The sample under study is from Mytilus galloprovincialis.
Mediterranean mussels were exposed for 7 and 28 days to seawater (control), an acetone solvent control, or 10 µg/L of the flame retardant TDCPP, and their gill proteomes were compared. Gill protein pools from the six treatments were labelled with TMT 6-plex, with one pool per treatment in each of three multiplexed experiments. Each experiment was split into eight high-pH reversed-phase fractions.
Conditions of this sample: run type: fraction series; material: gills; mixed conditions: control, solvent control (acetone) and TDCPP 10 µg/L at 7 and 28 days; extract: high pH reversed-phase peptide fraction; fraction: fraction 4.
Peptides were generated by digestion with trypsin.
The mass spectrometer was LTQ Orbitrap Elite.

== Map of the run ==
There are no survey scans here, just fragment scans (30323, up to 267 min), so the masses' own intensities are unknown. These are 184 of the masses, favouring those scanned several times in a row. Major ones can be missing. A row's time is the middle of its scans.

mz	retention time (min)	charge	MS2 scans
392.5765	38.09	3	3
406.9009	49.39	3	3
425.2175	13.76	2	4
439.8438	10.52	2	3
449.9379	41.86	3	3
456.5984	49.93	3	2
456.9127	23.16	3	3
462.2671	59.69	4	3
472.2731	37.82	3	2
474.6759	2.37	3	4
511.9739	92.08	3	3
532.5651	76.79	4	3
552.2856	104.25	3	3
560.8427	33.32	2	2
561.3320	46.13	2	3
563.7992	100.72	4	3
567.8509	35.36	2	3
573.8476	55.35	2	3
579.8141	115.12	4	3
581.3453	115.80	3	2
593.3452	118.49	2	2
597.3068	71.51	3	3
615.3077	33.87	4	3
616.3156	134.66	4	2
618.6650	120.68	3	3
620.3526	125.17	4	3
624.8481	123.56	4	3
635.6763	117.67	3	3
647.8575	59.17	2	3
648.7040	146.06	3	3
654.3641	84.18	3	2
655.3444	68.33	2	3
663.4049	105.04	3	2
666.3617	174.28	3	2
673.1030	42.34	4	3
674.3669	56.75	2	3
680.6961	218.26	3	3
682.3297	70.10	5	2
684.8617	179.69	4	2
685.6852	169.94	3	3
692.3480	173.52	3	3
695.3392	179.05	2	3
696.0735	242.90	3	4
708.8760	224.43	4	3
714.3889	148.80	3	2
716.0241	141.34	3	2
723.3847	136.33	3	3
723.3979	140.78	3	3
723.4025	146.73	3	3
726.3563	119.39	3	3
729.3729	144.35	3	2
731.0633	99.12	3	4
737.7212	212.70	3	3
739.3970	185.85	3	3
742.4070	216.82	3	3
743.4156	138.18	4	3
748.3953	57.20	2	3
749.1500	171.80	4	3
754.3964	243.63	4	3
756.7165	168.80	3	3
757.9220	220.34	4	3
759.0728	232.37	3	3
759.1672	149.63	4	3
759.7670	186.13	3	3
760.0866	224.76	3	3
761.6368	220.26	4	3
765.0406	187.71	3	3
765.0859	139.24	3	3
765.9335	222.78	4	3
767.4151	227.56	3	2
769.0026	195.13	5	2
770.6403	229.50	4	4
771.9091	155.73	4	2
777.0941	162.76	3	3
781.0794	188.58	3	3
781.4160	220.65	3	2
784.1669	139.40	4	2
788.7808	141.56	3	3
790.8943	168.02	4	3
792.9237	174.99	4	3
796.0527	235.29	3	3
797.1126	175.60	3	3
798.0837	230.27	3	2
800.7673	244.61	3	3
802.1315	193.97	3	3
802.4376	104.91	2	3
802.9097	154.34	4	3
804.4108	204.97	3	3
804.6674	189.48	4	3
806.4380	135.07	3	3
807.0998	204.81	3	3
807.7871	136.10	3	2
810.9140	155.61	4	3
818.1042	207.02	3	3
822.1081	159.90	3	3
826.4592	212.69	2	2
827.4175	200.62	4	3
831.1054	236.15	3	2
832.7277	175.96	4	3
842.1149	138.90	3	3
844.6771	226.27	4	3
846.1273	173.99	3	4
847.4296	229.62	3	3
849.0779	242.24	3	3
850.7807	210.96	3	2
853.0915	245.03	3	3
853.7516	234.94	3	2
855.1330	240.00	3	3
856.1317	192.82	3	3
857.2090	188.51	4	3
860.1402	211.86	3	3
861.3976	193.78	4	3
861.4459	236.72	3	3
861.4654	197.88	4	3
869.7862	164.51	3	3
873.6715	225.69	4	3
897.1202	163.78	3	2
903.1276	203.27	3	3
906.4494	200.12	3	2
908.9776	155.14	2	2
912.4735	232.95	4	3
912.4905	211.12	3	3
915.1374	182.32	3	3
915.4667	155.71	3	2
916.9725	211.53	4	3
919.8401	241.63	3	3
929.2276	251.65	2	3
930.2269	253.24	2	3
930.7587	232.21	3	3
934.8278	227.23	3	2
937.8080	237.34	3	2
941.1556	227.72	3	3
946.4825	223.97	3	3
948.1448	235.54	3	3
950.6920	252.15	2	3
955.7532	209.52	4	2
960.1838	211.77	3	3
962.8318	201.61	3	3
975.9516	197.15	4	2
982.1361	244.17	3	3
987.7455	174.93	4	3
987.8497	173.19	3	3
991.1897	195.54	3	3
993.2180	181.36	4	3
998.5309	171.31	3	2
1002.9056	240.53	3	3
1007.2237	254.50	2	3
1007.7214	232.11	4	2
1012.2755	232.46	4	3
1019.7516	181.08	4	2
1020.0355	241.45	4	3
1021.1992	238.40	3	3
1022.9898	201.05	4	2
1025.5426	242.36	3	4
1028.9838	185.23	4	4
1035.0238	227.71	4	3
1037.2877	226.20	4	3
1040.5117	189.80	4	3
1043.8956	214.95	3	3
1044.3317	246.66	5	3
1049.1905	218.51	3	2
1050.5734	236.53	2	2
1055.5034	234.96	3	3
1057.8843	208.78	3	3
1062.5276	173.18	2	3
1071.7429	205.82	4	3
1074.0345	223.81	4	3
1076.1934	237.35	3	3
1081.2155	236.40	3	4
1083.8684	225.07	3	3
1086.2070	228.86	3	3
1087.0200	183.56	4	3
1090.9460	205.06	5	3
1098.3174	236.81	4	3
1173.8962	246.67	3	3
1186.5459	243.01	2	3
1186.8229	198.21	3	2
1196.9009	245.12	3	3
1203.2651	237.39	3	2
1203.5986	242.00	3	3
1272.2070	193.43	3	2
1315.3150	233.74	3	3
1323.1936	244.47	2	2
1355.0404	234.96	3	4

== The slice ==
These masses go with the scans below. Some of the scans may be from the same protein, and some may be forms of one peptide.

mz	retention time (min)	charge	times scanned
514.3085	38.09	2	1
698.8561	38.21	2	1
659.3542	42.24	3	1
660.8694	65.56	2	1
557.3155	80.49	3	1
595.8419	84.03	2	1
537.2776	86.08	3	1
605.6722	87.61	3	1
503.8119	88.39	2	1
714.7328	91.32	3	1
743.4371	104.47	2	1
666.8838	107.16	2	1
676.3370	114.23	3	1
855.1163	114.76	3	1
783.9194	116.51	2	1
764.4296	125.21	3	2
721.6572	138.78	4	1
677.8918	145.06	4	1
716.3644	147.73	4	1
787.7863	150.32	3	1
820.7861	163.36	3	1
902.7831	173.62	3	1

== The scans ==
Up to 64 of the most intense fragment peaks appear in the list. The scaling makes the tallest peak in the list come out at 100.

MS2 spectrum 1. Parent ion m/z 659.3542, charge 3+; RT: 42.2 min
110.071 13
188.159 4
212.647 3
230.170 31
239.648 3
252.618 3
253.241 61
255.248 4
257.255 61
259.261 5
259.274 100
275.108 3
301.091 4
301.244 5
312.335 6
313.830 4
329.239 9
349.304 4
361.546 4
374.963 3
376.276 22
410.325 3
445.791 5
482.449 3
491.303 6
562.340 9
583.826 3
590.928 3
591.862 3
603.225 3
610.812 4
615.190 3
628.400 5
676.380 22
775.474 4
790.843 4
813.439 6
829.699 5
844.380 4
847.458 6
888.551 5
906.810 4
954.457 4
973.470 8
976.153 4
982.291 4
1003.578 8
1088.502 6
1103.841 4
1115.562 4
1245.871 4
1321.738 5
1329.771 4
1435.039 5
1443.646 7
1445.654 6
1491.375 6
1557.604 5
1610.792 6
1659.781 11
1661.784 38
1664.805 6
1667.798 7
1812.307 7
Candidates:
1) (tmt)-VSK(tmt)DDC(cam)HNADK(tmt), 0.99
From: Uncharacterized protein (MGAL_10B061575, A0A8B6EA84)
What each peak is: 230.170 intact tag; 376.276 y1; 676.380 y4; 110.071 immonium H; 329.239 b1; 562.340 y3; 1003.578 b5; 973.470 y6; 491.303 y2; 813.439 y5; 1088.502 y7; 301.244 a1; 888.551 b4

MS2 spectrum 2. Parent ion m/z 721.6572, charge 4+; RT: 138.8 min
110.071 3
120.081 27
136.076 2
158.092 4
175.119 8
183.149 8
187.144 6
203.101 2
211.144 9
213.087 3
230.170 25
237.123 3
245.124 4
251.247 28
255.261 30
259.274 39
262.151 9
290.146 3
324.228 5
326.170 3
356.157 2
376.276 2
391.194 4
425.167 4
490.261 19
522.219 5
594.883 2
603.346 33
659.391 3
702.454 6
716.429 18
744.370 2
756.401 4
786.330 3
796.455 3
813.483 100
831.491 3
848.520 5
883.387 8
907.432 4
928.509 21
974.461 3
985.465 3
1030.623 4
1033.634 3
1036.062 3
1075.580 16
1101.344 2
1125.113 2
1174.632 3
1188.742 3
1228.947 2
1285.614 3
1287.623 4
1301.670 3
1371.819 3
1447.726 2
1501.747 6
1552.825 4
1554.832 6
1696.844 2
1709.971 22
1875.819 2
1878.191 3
Candidates:
1) (tmt)-K(tmt)DEK(tmt)PPPDDVFDPLLVESR, 0.99
From: Uncharacterized protein (MGAL_10B077751, A0A8B6DVR6)
What each peak is: 813.483 y7; 603.346 y5; 120.081 immonium F; 230.170 intact tag; 1709.971 b9; 928.509 y8; 490.261 y4; 716.429 y6; 1075.580 y9; 262.151 y2; 211.144 int PL; 183.149 int PL-CO; 175.119 y1; 1501.747 y13; 702.454 b2; 522.219 int PPPDD; 324.228 int PLL; 425.167 int PPDD; 245.124 y2-NH3; 391.194 y3; 158.092 y1-NH3; 1188.742 b4; 1036.062 b12++; 796.455 y7-NH3; 831.491 b3; 237.123 y4-NH3++; 1174.632 y10; 326.170 int DPL; 213.087 int PD; 594.883 b4++

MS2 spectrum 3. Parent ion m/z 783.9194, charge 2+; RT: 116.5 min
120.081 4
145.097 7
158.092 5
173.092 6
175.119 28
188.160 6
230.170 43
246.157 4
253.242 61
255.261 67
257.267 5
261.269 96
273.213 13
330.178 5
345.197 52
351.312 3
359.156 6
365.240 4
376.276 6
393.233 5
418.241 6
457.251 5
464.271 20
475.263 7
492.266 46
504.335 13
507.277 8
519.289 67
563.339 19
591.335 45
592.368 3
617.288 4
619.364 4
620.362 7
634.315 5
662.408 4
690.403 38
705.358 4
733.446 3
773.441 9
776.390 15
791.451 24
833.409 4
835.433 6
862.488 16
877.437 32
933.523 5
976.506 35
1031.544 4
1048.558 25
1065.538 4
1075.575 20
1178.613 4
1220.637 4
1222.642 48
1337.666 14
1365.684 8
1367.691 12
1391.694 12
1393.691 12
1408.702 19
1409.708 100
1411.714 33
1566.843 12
Candidates:
1) (tmt)-DFVVTAADTATAR, 0.99
From: Proteasome subunit beta (MGAL_10B071292, A0A8B6CK07)
What each peak is: 519.289 y5; 345.197 b1; 1222.642 y12; 492.266 b2; 591.335 b3; 230.170 intact tag; 690.403 b4; 976.506 y10; 877.437 y9; 175.119 y1; 1048.558 b8; 791.451 b5; 464.271 a2; 1075.575 y11; 563.339 a3; 862.488 b6; 776.390 y8; 1566.843 prec; 773.441 b5-H2O; 145.097 int TA-CO; 418.241 y4; 173.092 int TA; 359.156 int TAAD; 634.315 y6; 158.092 y1-NH3; 933.523 b7; 330.178 y3-NH3; 246.157 y2; 617.288 y6-NH3; 705.358 y7; 1220.637 b10; 120.081 immonium F; 662.408 a4

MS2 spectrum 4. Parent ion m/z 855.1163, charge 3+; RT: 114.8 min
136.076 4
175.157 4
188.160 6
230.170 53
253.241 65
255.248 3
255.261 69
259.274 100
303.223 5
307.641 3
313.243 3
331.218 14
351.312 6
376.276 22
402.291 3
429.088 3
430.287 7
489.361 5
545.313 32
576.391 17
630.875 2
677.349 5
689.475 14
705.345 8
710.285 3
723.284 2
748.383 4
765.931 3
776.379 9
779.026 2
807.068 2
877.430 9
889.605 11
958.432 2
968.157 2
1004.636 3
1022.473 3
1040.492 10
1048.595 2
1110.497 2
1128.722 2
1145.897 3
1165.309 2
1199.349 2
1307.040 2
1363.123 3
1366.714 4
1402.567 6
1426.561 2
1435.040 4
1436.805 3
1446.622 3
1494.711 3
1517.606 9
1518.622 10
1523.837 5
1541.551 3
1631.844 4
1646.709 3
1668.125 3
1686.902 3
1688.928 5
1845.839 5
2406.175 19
Candidates:
1) (tmt)-TVDC(cam)ATYSC(cam)DDK(tmt)LSIK(tmt), 0.99
From: Uncharacterized protein (MGAL_10B061575, A0A8B6EA84)
What each peak is: 230.170 intact tag; 545.313 b3; 376.276 y1; 576.391 y3; 689.475 y4; 331.218 b1; 1040.492 b7; 1518.622 b11 M+1; 1517.606 b11; 877.430 b6; 776.379 b5; 705.345 b4; 430.287 b2; 1402.567 b10; 1523.837 y9; 303.223 a1; 677.349 a4; 489.361 y2; 748.383 a5; 136.076 immonium Y; 1686.902 y10; 1436.805 y8; 402.291 a2; 1022.473 b7-H2O

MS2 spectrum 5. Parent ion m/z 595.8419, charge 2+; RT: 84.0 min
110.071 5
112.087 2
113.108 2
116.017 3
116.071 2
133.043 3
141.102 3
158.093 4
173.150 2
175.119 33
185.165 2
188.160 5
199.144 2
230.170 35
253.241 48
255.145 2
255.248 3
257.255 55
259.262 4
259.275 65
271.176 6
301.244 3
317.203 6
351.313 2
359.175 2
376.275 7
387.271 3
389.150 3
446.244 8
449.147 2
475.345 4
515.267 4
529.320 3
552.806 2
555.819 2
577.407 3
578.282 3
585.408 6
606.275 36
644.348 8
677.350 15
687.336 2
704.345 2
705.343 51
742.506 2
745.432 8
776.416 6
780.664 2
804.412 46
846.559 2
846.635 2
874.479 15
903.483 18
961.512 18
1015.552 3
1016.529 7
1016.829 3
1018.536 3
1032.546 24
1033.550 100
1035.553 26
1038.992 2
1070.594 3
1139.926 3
Candidates:
1) (tmt)-SEC(cam)VVVIR, 0.99
From: Eukaryotic translation initiation factor 2 subunit 1 (MGAL_10B055447, A0A8B6DKW8)
What each peak is: 705.343 b4; 804.412 b5; 606.275 b3; 230.170 intact tag; 175.119 y1; 903.483 b6; 677.350 a4; 874.479 y7; 745.432 y6; 446.244 b2; 585.408 y5; 317.203 b1; 271.176 y2-NH3; 776.416 a5; 158.093 y1-NH3; 387.271 y3; 578.282 a3; 133.043 immonium C(cam); 389.150 int EC(cam)V; 359.175 int C(cam)VV; 112.087 immonium R-NH3; 687.336 b4-H2O

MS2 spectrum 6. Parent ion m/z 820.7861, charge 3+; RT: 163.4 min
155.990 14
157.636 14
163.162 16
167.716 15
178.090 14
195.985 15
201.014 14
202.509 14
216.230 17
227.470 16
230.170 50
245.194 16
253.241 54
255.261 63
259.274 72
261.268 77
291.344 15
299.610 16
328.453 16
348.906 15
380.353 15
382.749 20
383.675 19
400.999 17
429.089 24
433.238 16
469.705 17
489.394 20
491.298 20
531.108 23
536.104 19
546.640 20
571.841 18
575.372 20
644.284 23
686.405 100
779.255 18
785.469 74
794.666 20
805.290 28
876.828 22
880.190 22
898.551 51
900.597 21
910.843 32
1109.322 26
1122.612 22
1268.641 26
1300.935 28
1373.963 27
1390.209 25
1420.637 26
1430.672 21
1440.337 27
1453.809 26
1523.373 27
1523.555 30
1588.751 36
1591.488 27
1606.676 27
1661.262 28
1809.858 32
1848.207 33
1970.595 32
Candidates:
1) (tmt)-QAGTVVLMLSSPEEDVQAK(tmt), 0.60
2) something else, 0.40
From: Uncharacterized protein (MGAL_10B077751, A0A8B6DVR6), if the peptide is right
What each peak is: 686.405 b5; 785.469 b6; 898.551 b7; 230.170 intact tag; 575.372 y3

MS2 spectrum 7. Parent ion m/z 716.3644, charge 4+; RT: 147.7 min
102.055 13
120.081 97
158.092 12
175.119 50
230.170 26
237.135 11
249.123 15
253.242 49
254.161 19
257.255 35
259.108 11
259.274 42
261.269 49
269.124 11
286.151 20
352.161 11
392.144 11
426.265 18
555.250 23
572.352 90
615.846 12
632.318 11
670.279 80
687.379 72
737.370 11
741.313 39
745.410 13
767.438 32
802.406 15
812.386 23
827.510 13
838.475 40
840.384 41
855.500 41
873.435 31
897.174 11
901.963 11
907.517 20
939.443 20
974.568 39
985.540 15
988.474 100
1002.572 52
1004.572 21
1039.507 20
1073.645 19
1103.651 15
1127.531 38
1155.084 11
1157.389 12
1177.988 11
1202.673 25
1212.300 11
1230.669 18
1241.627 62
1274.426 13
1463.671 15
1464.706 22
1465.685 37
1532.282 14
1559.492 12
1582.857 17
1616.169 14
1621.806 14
Candidates:
1) (tmt)-RGPPFAFVEFEDPRDADDAVVQR, 0.90
From: Splicing factor, arginine/serine-rich 1/9 (MGAL_10B015778, A0A8B6C5Q8)
What each peak is: 988.474 y9; 120.081 immonium F; 572.352 y5; 670.279 int PRDADD; 687.379 y6; 1241.627 y11; 1002.572 b7; 175.119 y1; 855.500 b6; 838.475 b6-NH3; 1127.531 y10-NH3; 767.438 b5-NH3; 873.435 y8; 230.170 intact tag; 555.250 int PRDAD; 286.151 y2-NH3; 254.161 int PR; 1230.669 b9; 426.265 b2-NH3; 802.406 y7; 985.540 b7-NH3; 1621.806 b12; 827.510 a6; 102.055 immonium E; 158.092 y1-NH3; 615.846 b9++; 392.144 int FED

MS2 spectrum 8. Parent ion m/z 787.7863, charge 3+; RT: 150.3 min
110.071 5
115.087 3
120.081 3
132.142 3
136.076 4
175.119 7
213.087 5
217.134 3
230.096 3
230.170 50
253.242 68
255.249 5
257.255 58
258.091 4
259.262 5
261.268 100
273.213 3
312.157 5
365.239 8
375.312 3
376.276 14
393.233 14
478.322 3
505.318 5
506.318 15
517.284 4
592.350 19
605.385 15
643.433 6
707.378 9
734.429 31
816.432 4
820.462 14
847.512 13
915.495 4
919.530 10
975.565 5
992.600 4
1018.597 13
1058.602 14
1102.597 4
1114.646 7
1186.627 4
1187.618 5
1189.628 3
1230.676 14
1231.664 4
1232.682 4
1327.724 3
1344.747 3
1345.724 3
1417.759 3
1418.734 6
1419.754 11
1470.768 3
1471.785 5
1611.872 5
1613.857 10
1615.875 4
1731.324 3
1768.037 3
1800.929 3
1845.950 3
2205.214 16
Candidates:
1) (tmt)-YLVEIQRPDVVLDSEK(tmt), 0.99
From: Myeloid differentiation factor 88a (MyD88a, J9T0D4)
What each peak is: 230.170 intact tag; 734.429 b4; 592.350 y3; 506.318 b2; 605.385 b3; 393.233 b1; 1230.676 y9; 820.462 y5; 376.276 y1; 1018.597 y7; 847.512 b5; 919.530 y6; 707.378 y4; 365.239 a1; 1114.646 b7-NH3; 975.565 b6; 505.318 y2; 312.157 int PDV; 136.076 immonium Y; 478.322 a2

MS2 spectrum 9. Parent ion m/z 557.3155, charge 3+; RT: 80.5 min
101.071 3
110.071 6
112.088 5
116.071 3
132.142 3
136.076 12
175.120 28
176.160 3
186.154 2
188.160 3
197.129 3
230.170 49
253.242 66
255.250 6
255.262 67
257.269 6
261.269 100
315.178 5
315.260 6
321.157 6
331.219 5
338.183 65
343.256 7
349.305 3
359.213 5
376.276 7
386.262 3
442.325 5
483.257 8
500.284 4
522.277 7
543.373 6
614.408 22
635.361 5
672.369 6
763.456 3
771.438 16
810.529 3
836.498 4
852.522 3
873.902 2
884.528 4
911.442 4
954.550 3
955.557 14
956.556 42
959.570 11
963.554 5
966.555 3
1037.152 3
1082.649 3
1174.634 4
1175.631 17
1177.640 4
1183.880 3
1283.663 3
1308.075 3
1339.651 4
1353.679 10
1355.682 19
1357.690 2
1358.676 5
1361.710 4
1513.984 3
Candidates:
1) (tmt)-EYLK(tmt)QPDYR, 0.55
2) something else, 0.45
From: Stress-induced-phosphoprotein 1 (MGAL_10B006565, A0A8B6HJH3), if the peptide is right
What each peak is: 338.183 y2; 230.170 intact tag; 175.120 y1; 136.076 immonium Y; 522.277 b2; 321.157 y2-NH3; 112.088 immonium R-NH3; 635.361 b3; 359.213 b1; 331.219 a1; 101.071 immonium Q

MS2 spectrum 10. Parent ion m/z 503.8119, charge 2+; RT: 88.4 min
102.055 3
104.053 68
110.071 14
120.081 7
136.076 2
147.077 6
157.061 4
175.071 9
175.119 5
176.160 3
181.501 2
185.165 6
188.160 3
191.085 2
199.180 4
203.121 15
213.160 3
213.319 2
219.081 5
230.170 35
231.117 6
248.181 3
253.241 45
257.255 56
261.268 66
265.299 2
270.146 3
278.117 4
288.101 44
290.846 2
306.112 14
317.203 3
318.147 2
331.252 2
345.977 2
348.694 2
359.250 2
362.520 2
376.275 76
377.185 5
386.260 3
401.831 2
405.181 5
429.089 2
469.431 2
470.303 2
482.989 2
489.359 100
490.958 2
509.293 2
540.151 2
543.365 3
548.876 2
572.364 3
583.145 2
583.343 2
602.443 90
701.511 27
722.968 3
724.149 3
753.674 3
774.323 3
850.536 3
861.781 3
Candidates:
1) SSMVIIK(tmt), 0.95
From: Uncharacterized protein (MGAL_10B061575, A0A8B6EA84)
What each peak is: 489.359 y2; 602.443 y3; 376.275 y1; 104.053 immonium M; 288.101 b3-H2O; 230.170 intact tag; 701.511 y4; 203.121 int MV-CO; 306.112 b3; 175.071 b2; 231.117 int MV; 185.165 int VI-CO; 147.077 a2; 377.185 a4; 219.081 int SM; 405.181 b4; 157.061 b2-H2O; 278.117 a3; 213.160 int VI; 359.250 y1-NH3; 191.085 int SM-CO; 318.147 int SMV

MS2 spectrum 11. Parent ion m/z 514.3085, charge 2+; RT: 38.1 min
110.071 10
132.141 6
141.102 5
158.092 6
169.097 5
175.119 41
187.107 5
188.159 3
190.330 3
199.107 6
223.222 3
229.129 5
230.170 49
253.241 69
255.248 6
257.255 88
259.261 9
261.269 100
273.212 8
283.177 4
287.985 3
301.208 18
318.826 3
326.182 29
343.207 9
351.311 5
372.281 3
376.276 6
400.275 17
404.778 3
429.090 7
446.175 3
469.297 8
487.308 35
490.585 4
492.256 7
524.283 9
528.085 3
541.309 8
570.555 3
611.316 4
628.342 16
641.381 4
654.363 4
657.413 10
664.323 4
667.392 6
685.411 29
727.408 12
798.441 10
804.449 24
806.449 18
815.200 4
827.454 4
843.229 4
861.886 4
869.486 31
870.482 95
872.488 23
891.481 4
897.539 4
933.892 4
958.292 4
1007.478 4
Candidates:
1) (tmt)-AVSPTPAR, 0.99
From: Cilia- and flagella-associated protein 44 (MGAL_10B009366, A0A8B6HGZ8)
What each peak is: 230.170 intact tag; 175.119 y1; 487.308 b3; 326.182 y3-NH3; 685.411 b5; 301.208 b1; 400.275 b2; 628.342 y6; 727.408 y7; 657.413 a5; 524.283 y5-NH3; 343.207 y3; 469.297 b3-H2O; 541.309 y5; 273.212 a1; 158.092 y1-NH3; 667.392 b5-H2O; 229.129 y2-NH3; 611.316 y6-NH3; 372.281 a2

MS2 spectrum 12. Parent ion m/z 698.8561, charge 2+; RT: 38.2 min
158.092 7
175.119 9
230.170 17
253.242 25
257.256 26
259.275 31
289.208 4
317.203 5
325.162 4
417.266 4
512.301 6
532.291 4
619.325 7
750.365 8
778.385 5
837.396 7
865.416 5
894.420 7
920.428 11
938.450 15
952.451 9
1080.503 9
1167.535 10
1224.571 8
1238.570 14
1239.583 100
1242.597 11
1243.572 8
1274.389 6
Candidates:
1) (tmt)-SQSSMSTVQGR, 0.99
From: Apoptosis inhibitor 5 (MGAL_10B004225, A0A8B6BZA9)
What each peak is: 230.170 intact tag; 938.450 b7; 920.428 b7-H2O; 1080.503 y10; 175.119 y1; 952.451 y9; 750.365 b5; 837.396 b6; 158.092 y1-NH3; 619.325 b4; 865.416 y8; 317.203 b1; 778.385 y7; 532.291 b3; 289.208 a1; 417.266 a2

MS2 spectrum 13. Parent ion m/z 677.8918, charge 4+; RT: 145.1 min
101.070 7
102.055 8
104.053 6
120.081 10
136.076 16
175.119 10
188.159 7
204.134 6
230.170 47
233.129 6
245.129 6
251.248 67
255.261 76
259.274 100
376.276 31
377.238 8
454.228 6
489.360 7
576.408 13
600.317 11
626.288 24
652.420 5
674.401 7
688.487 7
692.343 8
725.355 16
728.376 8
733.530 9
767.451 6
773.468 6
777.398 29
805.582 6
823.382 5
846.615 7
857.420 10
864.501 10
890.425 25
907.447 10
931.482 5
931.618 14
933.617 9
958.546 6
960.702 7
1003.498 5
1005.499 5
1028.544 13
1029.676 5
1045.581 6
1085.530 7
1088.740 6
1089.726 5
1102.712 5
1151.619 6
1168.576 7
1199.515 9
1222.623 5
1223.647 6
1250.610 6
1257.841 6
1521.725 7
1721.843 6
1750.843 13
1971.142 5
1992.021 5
Candidates:
1) (tmt)-NYREDITEAEAVELLK(tmt)K(tmt), 0.90
From: Proteasome subunit beta (MGAL_10B071292, A0A8B6CK07)
What each peak is: 230.170 intact tag; 376.276 y1; 890.425 b5-NH3; 136.076 immonium Y; 907.447 b5; 733.530 y2; 102.055 immonium E; 1521.725 b11; 846.615 y3; 1088.740 y5; 1250.610 b8; 454.228 b5++; 1222.623 a8; 1003.498 b6-NH3

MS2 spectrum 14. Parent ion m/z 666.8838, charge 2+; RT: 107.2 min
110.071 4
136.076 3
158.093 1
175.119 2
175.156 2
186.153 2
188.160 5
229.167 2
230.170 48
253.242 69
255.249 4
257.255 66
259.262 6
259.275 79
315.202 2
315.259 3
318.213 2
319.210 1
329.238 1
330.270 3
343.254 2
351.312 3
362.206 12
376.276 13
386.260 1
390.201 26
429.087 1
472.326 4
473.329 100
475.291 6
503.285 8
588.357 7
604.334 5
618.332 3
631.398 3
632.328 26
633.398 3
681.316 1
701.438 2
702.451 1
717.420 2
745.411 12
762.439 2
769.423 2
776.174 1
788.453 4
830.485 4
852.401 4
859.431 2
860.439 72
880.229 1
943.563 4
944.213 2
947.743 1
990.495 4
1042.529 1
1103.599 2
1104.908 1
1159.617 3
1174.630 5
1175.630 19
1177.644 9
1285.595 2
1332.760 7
Candidates:
1) (tmt)-C(cam)IELDPK(tmt), 0.99
From: Stress-induced-phosphoprotein 1 (MGAL_10B006565, A0A8B6HJH3)
What each peak is: 473.329 y2; 860.439 b5; 230.170 intact tag; 390.201 b1; 632.328 b3; 376.276 y1; 362.206 a1; 745.411 b4; 503.285 b2; 1332.760 prec; 588.357 y3; 475.291 a2; 604.334 a3; 830.485 y5; 943.563 y6; 701.438 y4; 717.420 a4

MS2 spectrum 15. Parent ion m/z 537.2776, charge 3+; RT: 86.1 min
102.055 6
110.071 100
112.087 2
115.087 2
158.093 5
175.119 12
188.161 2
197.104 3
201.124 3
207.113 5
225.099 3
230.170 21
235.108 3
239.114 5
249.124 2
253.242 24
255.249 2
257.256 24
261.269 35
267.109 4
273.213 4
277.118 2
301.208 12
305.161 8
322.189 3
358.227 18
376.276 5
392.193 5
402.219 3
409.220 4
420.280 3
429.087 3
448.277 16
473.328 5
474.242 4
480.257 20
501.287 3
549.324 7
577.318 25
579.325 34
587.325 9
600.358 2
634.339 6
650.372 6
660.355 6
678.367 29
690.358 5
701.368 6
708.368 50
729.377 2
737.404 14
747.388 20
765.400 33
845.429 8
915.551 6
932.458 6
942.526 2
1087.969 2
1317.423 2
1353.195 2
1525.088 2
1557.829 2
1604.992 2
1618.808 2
Candidates:
1) (tmt)-AFETSHEVASFR, 0.99
From: Cilia- and flagella-associated protein 44 (MGAL_10B009366, A0A8B6HGZ8)
What each peak is: 110.071 immonium H; 708.368 y6; 579.325 y5; 765.400 b5; 678.367 b4; 577.318 b3; 230.170 intact tag; 480.257 y4; 747.388 b5-H2O; 448.277 b2; 737.404 a5; 301.208 b1; 175.119 y1; 305.161 y2-NH3; 845.429 y7; 549.324 a3; 102.055 immonium E; 650.372 a4; 932.458 y8; 660.355 b4-H2O; 690.358 y6-H2O; 207.113 int SF-CO; 392.193 y3-NH3; 239.114 int HE-CO; 158.093 y1-NH3; 267.109 int HE; 273.213 a1; 409.220 y3; 420.280 a2; 225.099 int SH; 322.189 y2; 197.104 int SH-CO; 235.108 int SF; 112.087 immonium R-NH3; 277.118 int FE; 249.124 int FE-CO

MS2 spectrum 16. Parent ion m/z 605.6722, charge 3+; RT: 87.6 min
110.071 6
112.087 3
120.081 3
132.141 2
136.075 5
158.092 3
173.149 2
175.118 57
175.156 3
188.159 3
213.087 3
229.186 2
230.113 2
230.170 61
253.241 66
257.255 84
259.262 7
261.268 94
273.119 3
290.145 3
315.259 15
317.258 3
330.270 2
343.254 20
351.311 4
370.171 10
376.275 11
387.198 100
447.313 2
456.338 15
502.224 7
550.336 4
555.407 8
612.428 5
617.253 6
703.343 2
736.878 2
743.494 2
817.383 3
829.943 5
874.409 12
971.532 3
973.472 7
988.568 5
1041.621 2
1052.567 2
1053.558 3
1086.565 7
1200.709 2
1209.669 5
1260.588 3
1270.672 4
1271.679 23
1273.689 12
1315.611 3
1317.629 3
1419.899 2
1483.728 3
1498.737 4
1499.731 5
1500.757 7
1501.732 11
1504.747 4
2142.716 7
Candidates:
1) (tmt)-ILVGNK(tmt)DDDPDR, 0.99
From: Ras-related protein Rab-35 (MGAL_10B049408, A0A8B6G941)
What each peak is: 387.198 y3; 230.170 intact tag; 175.118 y1; 343.254 b1; 315.259 a1; 456.338 b2; 370.171 y3-NH3; 555.407 b3; 502.224 y4; 617.253 y5; 612.428 b4; 158.092 y1-NH3; 273.119 y2-NH3; 290.145 y2; 1260.588 y9; 112.087 immonium R-NH3; 703.343 int K(tmt)DDD; 736.878 y11++

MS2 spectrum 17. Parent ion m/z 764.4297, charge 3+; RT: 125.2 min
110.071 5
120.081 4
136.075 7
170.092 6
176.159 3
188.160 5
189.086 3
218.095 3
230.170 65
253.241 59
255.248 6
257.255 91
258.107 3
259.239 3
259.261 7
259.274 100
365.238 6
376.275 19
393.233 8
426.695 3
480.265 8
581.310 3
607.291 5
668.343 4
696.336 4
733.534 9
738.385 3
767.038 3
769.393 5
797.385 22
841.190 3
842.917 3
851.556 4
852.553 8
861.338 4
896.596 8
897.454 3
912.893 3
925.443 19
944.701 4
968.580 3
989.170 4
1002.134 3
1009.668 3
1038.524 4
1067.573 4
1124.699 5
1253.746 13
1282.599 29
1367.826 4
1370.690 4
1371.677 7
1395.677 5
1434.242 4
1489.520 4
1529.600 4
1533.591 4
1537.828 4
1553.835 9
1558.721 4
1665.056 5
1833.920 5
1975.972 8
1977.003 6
Candidates:
1) (tmt)-YSTSEQLEDLYK(tmt)K(tmt), 0.99
From: Eukaryotic translation initiation factor 2 subunit 1 (MGAL_10B055447, A0A8B6DKW8)
What each peak is: 230.170 intact tag; 1282.599 b9; 797.385 b5; 376.275 y1; 925.443 b6; 1253.746 y6; 733.534 y2; 896.596 y3; 393.233 b1; 480.265 b2; 136.075 immonium Y; 365.238 a1; 1124.699 y5; 769.393 a5; 1395.677 b10; 668.343 b4; 1038.524 b7; 897.454 a6; 581.310 b3; 1009.668 y4

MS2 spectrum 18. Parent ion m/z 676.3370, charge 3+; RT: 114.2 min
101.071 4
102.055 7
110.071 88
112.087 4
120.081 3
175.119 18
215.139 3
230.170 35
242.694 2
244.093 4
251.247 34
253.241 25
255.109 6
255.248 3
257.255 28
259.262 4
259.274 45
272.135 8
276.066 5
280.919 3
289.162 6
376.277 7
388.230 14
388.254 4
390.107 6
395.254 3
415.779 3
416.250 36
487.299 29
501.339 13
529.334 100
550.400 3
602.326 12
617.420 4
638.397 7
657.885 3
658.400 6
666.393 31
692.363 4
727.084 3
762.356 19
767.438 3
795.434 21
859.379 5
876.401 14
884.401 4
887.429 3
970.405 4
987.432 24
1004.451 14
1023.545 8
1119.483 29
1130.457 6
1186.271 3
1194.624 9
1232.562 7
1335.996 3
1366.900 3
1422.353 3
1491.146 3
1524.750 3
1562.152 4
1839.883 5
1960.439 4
Candidates:
1) (tmt)-WLHEIDQNC(cam)DVVNR, 0.99
From: Ras-related protein Rab-35 (MGAL_10B049408, A0A8B6G941)
What each peak is: 529.334 b2; 110.071 immonium H; 416.250 b1; 230.170 intact tag; 666.393 b3; 487.299 y4; 1119.483 y9; 987.432 y8-NH3; 795.434 b4; 762.356 y6; 175.119 y1; 876.401 y7; 1004.451 y8; 388.230 y3; 501.339 a2; 602.326 y5; 272.135 y2-NH3; 1023.545 b6; 1232.562 y10; 102.055 immonium E; 638.397 a3; 390.107 int NC(cam)D; 289.162 y2; 859.379 y7-NH3; 276.066 int C(cam)D; 388.254 a1; 244.093 int DQ; 112.087 immonium R-NH3; 101.071 immonium Q; 767.438 a4

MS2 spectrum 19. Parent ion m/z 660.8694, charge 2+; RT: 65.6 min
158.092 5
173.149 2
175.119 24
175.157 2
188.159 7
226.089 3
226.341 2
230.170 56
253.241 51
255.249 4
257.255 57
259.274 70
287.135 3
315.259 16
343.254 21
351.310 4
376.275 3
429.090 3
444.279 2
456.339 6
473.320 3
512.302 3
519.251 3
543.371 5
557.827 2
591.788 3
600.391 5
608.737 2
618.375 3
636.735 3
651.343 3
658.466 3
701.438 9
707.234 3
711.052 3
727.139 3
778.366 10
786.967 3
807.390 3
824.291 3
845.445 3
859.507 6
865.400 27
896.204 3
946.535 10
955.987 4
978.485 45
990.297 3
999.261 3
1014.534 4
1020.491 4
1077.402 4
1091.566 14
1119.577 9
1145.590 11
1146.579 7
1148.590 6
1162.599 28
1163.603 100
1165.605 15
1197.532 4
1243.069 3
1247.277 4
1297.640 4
Candidates:
1) (tmt)-IISGTTGSAER, 0.90
2) (tmt)-LISGTTGSAER, 0.05
From: Uncharacterized protein (MGAL_10B054467, A0A8B6HED4)
What each peak is, taking the likeliest candidate: 230.170 intact tag; 978.485 y10; 865.400 y9; 175.119 y1; 343.254 b1; 315.259 a1; 946.535 b8; 778.366 y8; 701.438 b5; 456.339 b2; 859.507 b7; 600.391 b4; 543.371 b3; 158.092 y1-NH3; 287.135 y2-NH3; 519.251 y5

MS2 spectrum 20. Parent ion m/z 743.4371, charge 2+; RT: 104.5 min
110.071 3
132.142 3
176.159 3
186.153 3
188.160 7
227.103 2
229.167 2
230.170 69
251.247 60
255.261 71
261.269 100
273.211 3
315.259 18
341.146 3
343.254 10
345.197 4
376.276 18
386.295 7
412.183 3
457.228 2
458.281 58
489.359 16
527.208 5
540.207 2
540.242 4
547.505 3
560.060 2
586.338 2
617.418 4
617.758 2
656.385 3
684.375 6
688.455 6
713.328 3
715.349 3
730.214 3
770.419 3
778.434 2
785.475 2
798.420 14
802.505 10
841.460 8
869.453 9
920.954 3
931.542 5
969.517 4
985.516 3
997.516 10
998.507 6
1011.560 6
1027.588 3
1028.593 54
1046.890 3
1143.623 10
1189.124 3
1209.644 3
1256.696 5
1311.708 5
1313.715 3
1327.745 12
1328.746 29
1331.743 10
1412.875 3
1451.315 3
Candidates:
1) (tmt)-IDPENAQLK(tmt), 0.99
From: Stress-induced-phosphoprotein 1 (MGAL_10B006565, A0A8B6HJH3)
What each peak is: 230.170 intact tag; 458.281 b2; 1028.593 y7; 376.276 y1; 315.259 a1; 489.359 y2; 798.420 b5; 802.505 y5; 997.516 b7; 1143.623 y8; 343.254 b1; 869.453 b6; 841.460 a6; 688.455 y4; 684.375 b4; 1011.560 y7-NH3; 931.542 y6; 617.418 y3; 969.517 a7; 540.242 int PENAQ; 412.183 int PENA; 770.419 a5; 341.146 int PEN; 656.385 a4; 785.475 y5-NH3

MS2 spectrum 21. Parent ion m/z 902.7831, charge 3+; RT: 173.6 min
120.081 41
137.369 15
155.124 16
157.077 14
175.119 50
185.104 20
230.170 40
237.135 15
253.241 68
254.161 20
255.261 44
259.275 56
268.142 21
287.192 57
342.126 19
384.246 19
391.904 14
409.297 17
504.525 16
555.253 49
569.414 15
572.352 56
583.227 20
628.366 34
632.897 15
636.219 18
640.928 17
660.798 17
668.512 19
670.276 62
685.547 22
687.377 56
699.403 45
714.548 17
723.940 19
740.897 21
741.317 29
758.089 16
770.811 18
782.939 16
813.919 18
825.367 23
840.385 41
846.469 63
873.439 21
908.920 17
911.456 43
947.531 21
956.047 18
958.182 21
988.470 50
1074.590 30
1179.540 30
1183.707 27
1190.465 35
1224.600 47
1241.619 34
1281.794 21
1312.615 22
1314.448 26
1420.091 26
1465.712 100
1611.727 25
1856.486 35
Against scan 7, the neutral mass is about 156.10 Da lighter. Shared peaks include scan 7's y1, y5, y6, y8, y9 and y11. Moved by the same mass: scan 7's b6 to 699.403 (b5 here), b7 to 846.469 (b6 here), b9 to 1074.590 (b8 here), b12 to 1465.712 (b11 here).
Candidates:
1) (tmt)-GPPFAFVEFEDPRDADDAVVQR, 0.99
From: Splicing factor, arginine/serine-rich 1/9 (MGAL_10B015778, A0A8B6C5Q8)
What each peak is: 1465.712 b11; 846.469 b6; 670.276 int PRDADD; 287.192 b1; 572.352 y5; 687.377 y6; 988.470 y9; 175.119 y1; 555.253 int PRDAD; 1224.600 y11-NH3; 699.403 b5; 120.081 immonium F; 230.170 intact tag; 628.366 b4; 1241.619 y11; 1074.590 b8; 873.439 y8; 384.246 b2

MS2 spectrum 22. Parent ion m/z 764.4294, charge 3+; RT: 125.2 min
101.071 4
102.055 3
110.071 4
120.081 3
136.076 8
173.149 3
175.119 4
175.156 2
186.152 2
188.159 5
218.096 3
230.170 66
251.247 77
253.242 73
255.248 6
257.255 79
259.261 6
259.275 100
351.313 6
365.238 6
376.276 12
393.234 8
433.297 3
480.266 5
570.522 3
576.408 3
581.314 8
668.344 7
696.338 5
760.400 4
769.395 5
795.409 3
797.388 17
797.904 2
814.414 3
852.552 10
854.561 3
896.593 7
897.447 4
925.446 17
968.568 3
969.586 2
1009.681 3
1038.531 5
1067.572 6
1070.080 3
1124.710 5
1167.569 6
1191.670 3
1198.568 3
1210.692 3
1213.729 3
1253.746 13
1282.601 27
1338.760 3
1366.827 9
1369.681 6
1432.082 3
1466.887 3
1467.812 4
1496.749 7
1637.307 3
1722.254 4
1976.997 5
Same precursor as scan 17 and at about the same time. Recurring here: scan 17's b6, b7, b9, y1, y3, y4, y5 and y6.
Candidates:
1) (tmt)-YSTSEQLEDLYK(tmt)K(tmt), 0.99
From: Eukaryotic translation initiation factor 2 subunit 1 (MGAL_10B055447, A0A8B6DKW8)
What each peak is: 230.170 intact tag; 1282.601 b9; 797.388 b5; 925.446 b6; 1253.746 y6; 376.276 y1; 1366.827 y7; 136.076 immonium Y; 581.314 b3; 393.234 b1; 668.344 b4; 896.593 y3; 1167.569 b8; 365.238 a1; 769.395 a5; 1038.531 b7; 1124.710 y5; 480.266 b2; 897.447 a6; 101.071 immonium Q; 1009.681 y4; 102.055 immonium E

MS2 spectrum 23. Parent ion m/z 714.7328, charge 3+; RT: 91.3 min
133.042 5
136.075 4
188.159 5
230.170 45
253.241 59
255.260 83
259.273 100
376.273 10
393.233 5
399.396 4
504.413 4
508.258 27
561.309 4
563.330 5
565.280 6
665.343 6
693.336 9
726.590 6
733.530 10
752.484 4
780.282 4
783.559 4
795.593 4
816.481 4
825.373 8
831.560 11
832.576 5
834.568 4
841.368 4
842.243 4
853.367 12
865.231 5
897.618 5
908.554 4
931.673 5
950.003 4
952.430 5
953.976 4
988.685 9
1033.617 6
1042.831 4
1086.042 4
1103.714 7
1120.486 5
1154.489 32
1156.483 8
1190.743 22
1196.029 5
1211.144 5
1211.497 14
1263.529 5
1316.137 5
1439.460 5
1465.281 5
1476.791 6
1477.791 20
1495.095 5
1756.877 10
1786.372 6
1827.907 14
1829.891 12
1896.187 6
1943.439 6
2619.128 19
Candidates:
1) (tmt)-YDGQC(cam)VSDGVVK(tmt)K(tmt), 0.99
From: Uncharacterized protein (MGAL_10B061575, A0A8B6EA84)
What each peak is: 230.170 intact tag; 1154.489 b8; 508.258 b2; 1190.743 y7; 853.367 b5; 376.273 y1; 733.530 y2; 693.336 b4; 988.685 y5; 825.373 a5; 1103.714 y6; 565.280 b3; 665.343 a4; 931.673 y4; 393.233 b1; 952.430 b6; 133.042 immonium C(cam); 136.075 immonium Y

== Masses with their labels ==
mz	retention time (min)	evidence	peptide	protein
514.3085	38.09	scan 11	(tmt)-AVSPTPAR	Cilia- and flagella-associated protein 44 (A0A8B6HGZ8)
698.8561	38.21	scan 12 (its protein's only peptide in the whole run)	(tmt)-SQSSMSTVQGR	Apoptosis inhibitor 5 (A0A8B6BZA9) (rests on one peptide)
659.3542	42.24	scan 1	(tmt)-VSK(tmt)DDC(cam)HNADK(tmt)	Uncharacterized protein (A0A8B6EA84)
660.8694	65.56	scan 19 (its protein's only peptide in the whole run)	(tmt)-IISGTTGSAER	Uncharacterized protein (A0A8B6HED4) (rests on one peptide)
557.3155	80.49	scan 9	(tmt)-EYLK(tmt)QPDYR (uncertain)	Stress-induced-phosphoprotein 1 (A0A8B6HJH3), if the peptide is right
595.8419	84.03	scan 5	(tmt)-SEC(cam)VVVIR	Eukaryotic translation initiation factor 2 subunit 1 (A0A8B6DKW8)
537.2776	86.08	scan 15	(tmt)-AFETSHEVASFR	Cilia- and flagella-associated protein 44 (A0A8B6HGZ8)
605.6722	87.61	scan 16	(tmt)-ILVGNK(tmt)DDDPDR	Ras-related protein Rab-35 (A0A8B6G941)
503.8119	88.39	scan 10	SSMVIIK(tmt)	Uncharacterized protein (A0A8B6EA84)
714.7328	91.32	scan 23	(tmt)-YDGQC(cam)VSDGVVK(tmt)K(tmt)	Uncharacterized protein (A0A8B6EA84)
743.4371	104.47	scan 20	(tmt)-IDPENAQLK(tmt)	Stress-induced-phosphoprotein 1 (A0A8B6HJH3)
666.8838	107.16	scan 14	(tmt)-C(cam)IELDPK(tmt)	Stress-induced-phosphoprotein 1 (A0A8B6HJH3)
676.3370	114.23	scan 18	(tmt)-WLHEIDQNC(cam)DVVNR	Ras-related protein Rab-35 (A0A8B6G941)
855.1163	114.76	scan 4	(tmt)-TVDC(cam)ATYSC(cam)DDK(tmt)LSIK(tmt)	Uncharacterized protein (A0A8B6EA84)
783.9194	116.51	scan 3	(tmt)-DFVVTAADTATAR	Proteasome subunit beta (A0A8B6CK07)
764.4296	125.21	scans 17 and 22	(tmt)-YSTSEQLEDLYK(tmt)K(tmt)	Eukaryotic translation initiation factor 2 subunit 1 (A0A8B6DKW8)
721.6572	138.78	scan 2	(tmt)-K(tmt)DEK(tmt)PPPDDVFDPLLVESR	Uncharacterized protein (A0A8B6DVR6)
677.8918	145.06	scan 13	(tmt)-NYREDITEAEAVELLK(tmt)K(tmt)	Proteasome subunit beta (A0A8B6CK07)
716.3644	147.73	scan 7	(tmt)-RGPPFAFVEFEDPRDADDAVVQR	Splicing factor, arginine/serine-rich 1/9 (A0A8B6C5Q8)
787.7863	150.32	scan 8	(tmt)-YLVEIQRPDVVLDSEK(tmt)	MyD88a
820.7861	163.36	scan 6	(tmt)-QAGTVVLMLSSPEEDVQAK(tmt) (uncertain)	Uncharacterized protein (A0A8B6DVR6), if the peptide is right
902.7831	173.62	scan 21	(tmt)-GPPFAFVEFEDPRDADDAVVQR	Splicing factor, arginine/serine-rich 1/9 (A0A8B6C5Q8)

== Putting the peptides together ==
- Scans 1, 4, 10 and 23: 4 peptides of Uncharacterized protein (MGAL_10B061575, A0A8B6EA84). These scans cover residues 17-27, 48-63, 71-83 and 108-114 of its 314 residues.
- Scans 3 and 13: 2 peptides of Proteasome subunit beta (MGAL_10B071292, A0A8B6CK07). These scans cover residues 11-23 and 146-162 of its 201 residues.
- Scans 5, 17 and 22: 2 peptides of Eukaryotic translation initiation factor 2 subunit 1 (MGAL_10B055447, A0A8B6DKW8). These scans cover residues 67-74 and 120-132 of its 346 residues.
- Scans 7 and 21: 2 peptides of Splicing factor, arginine/serine-rich 1/9 (MGAL_10B015778, A0A8B6C5Q8). These scans cover residues 81-103 of its 292 residues.
- Scans 11 and 15: 2 peptides of Cilia- and flagella-associated protein 44 (MGAL_10B009366, A0A8B6HGZ8). These scans cover residues 948-959 and 1221-1228 of its 1758 residues.
- Scans 14 and 20: 2 peptides of Stress-induced-phosphoprotein 1 (MGAL_10B006565, A0A8B6HJH3). These scans cover residues 106-114 and 437-443 of its 557 residues. Scan 9 may belong here too.
- Scans 16 and 18: 2 peptides of Ras-related protein Rab-35 (MGAL_10B049408, A0A8B6G941). These scans cover residues 102-127 of its 202 residues.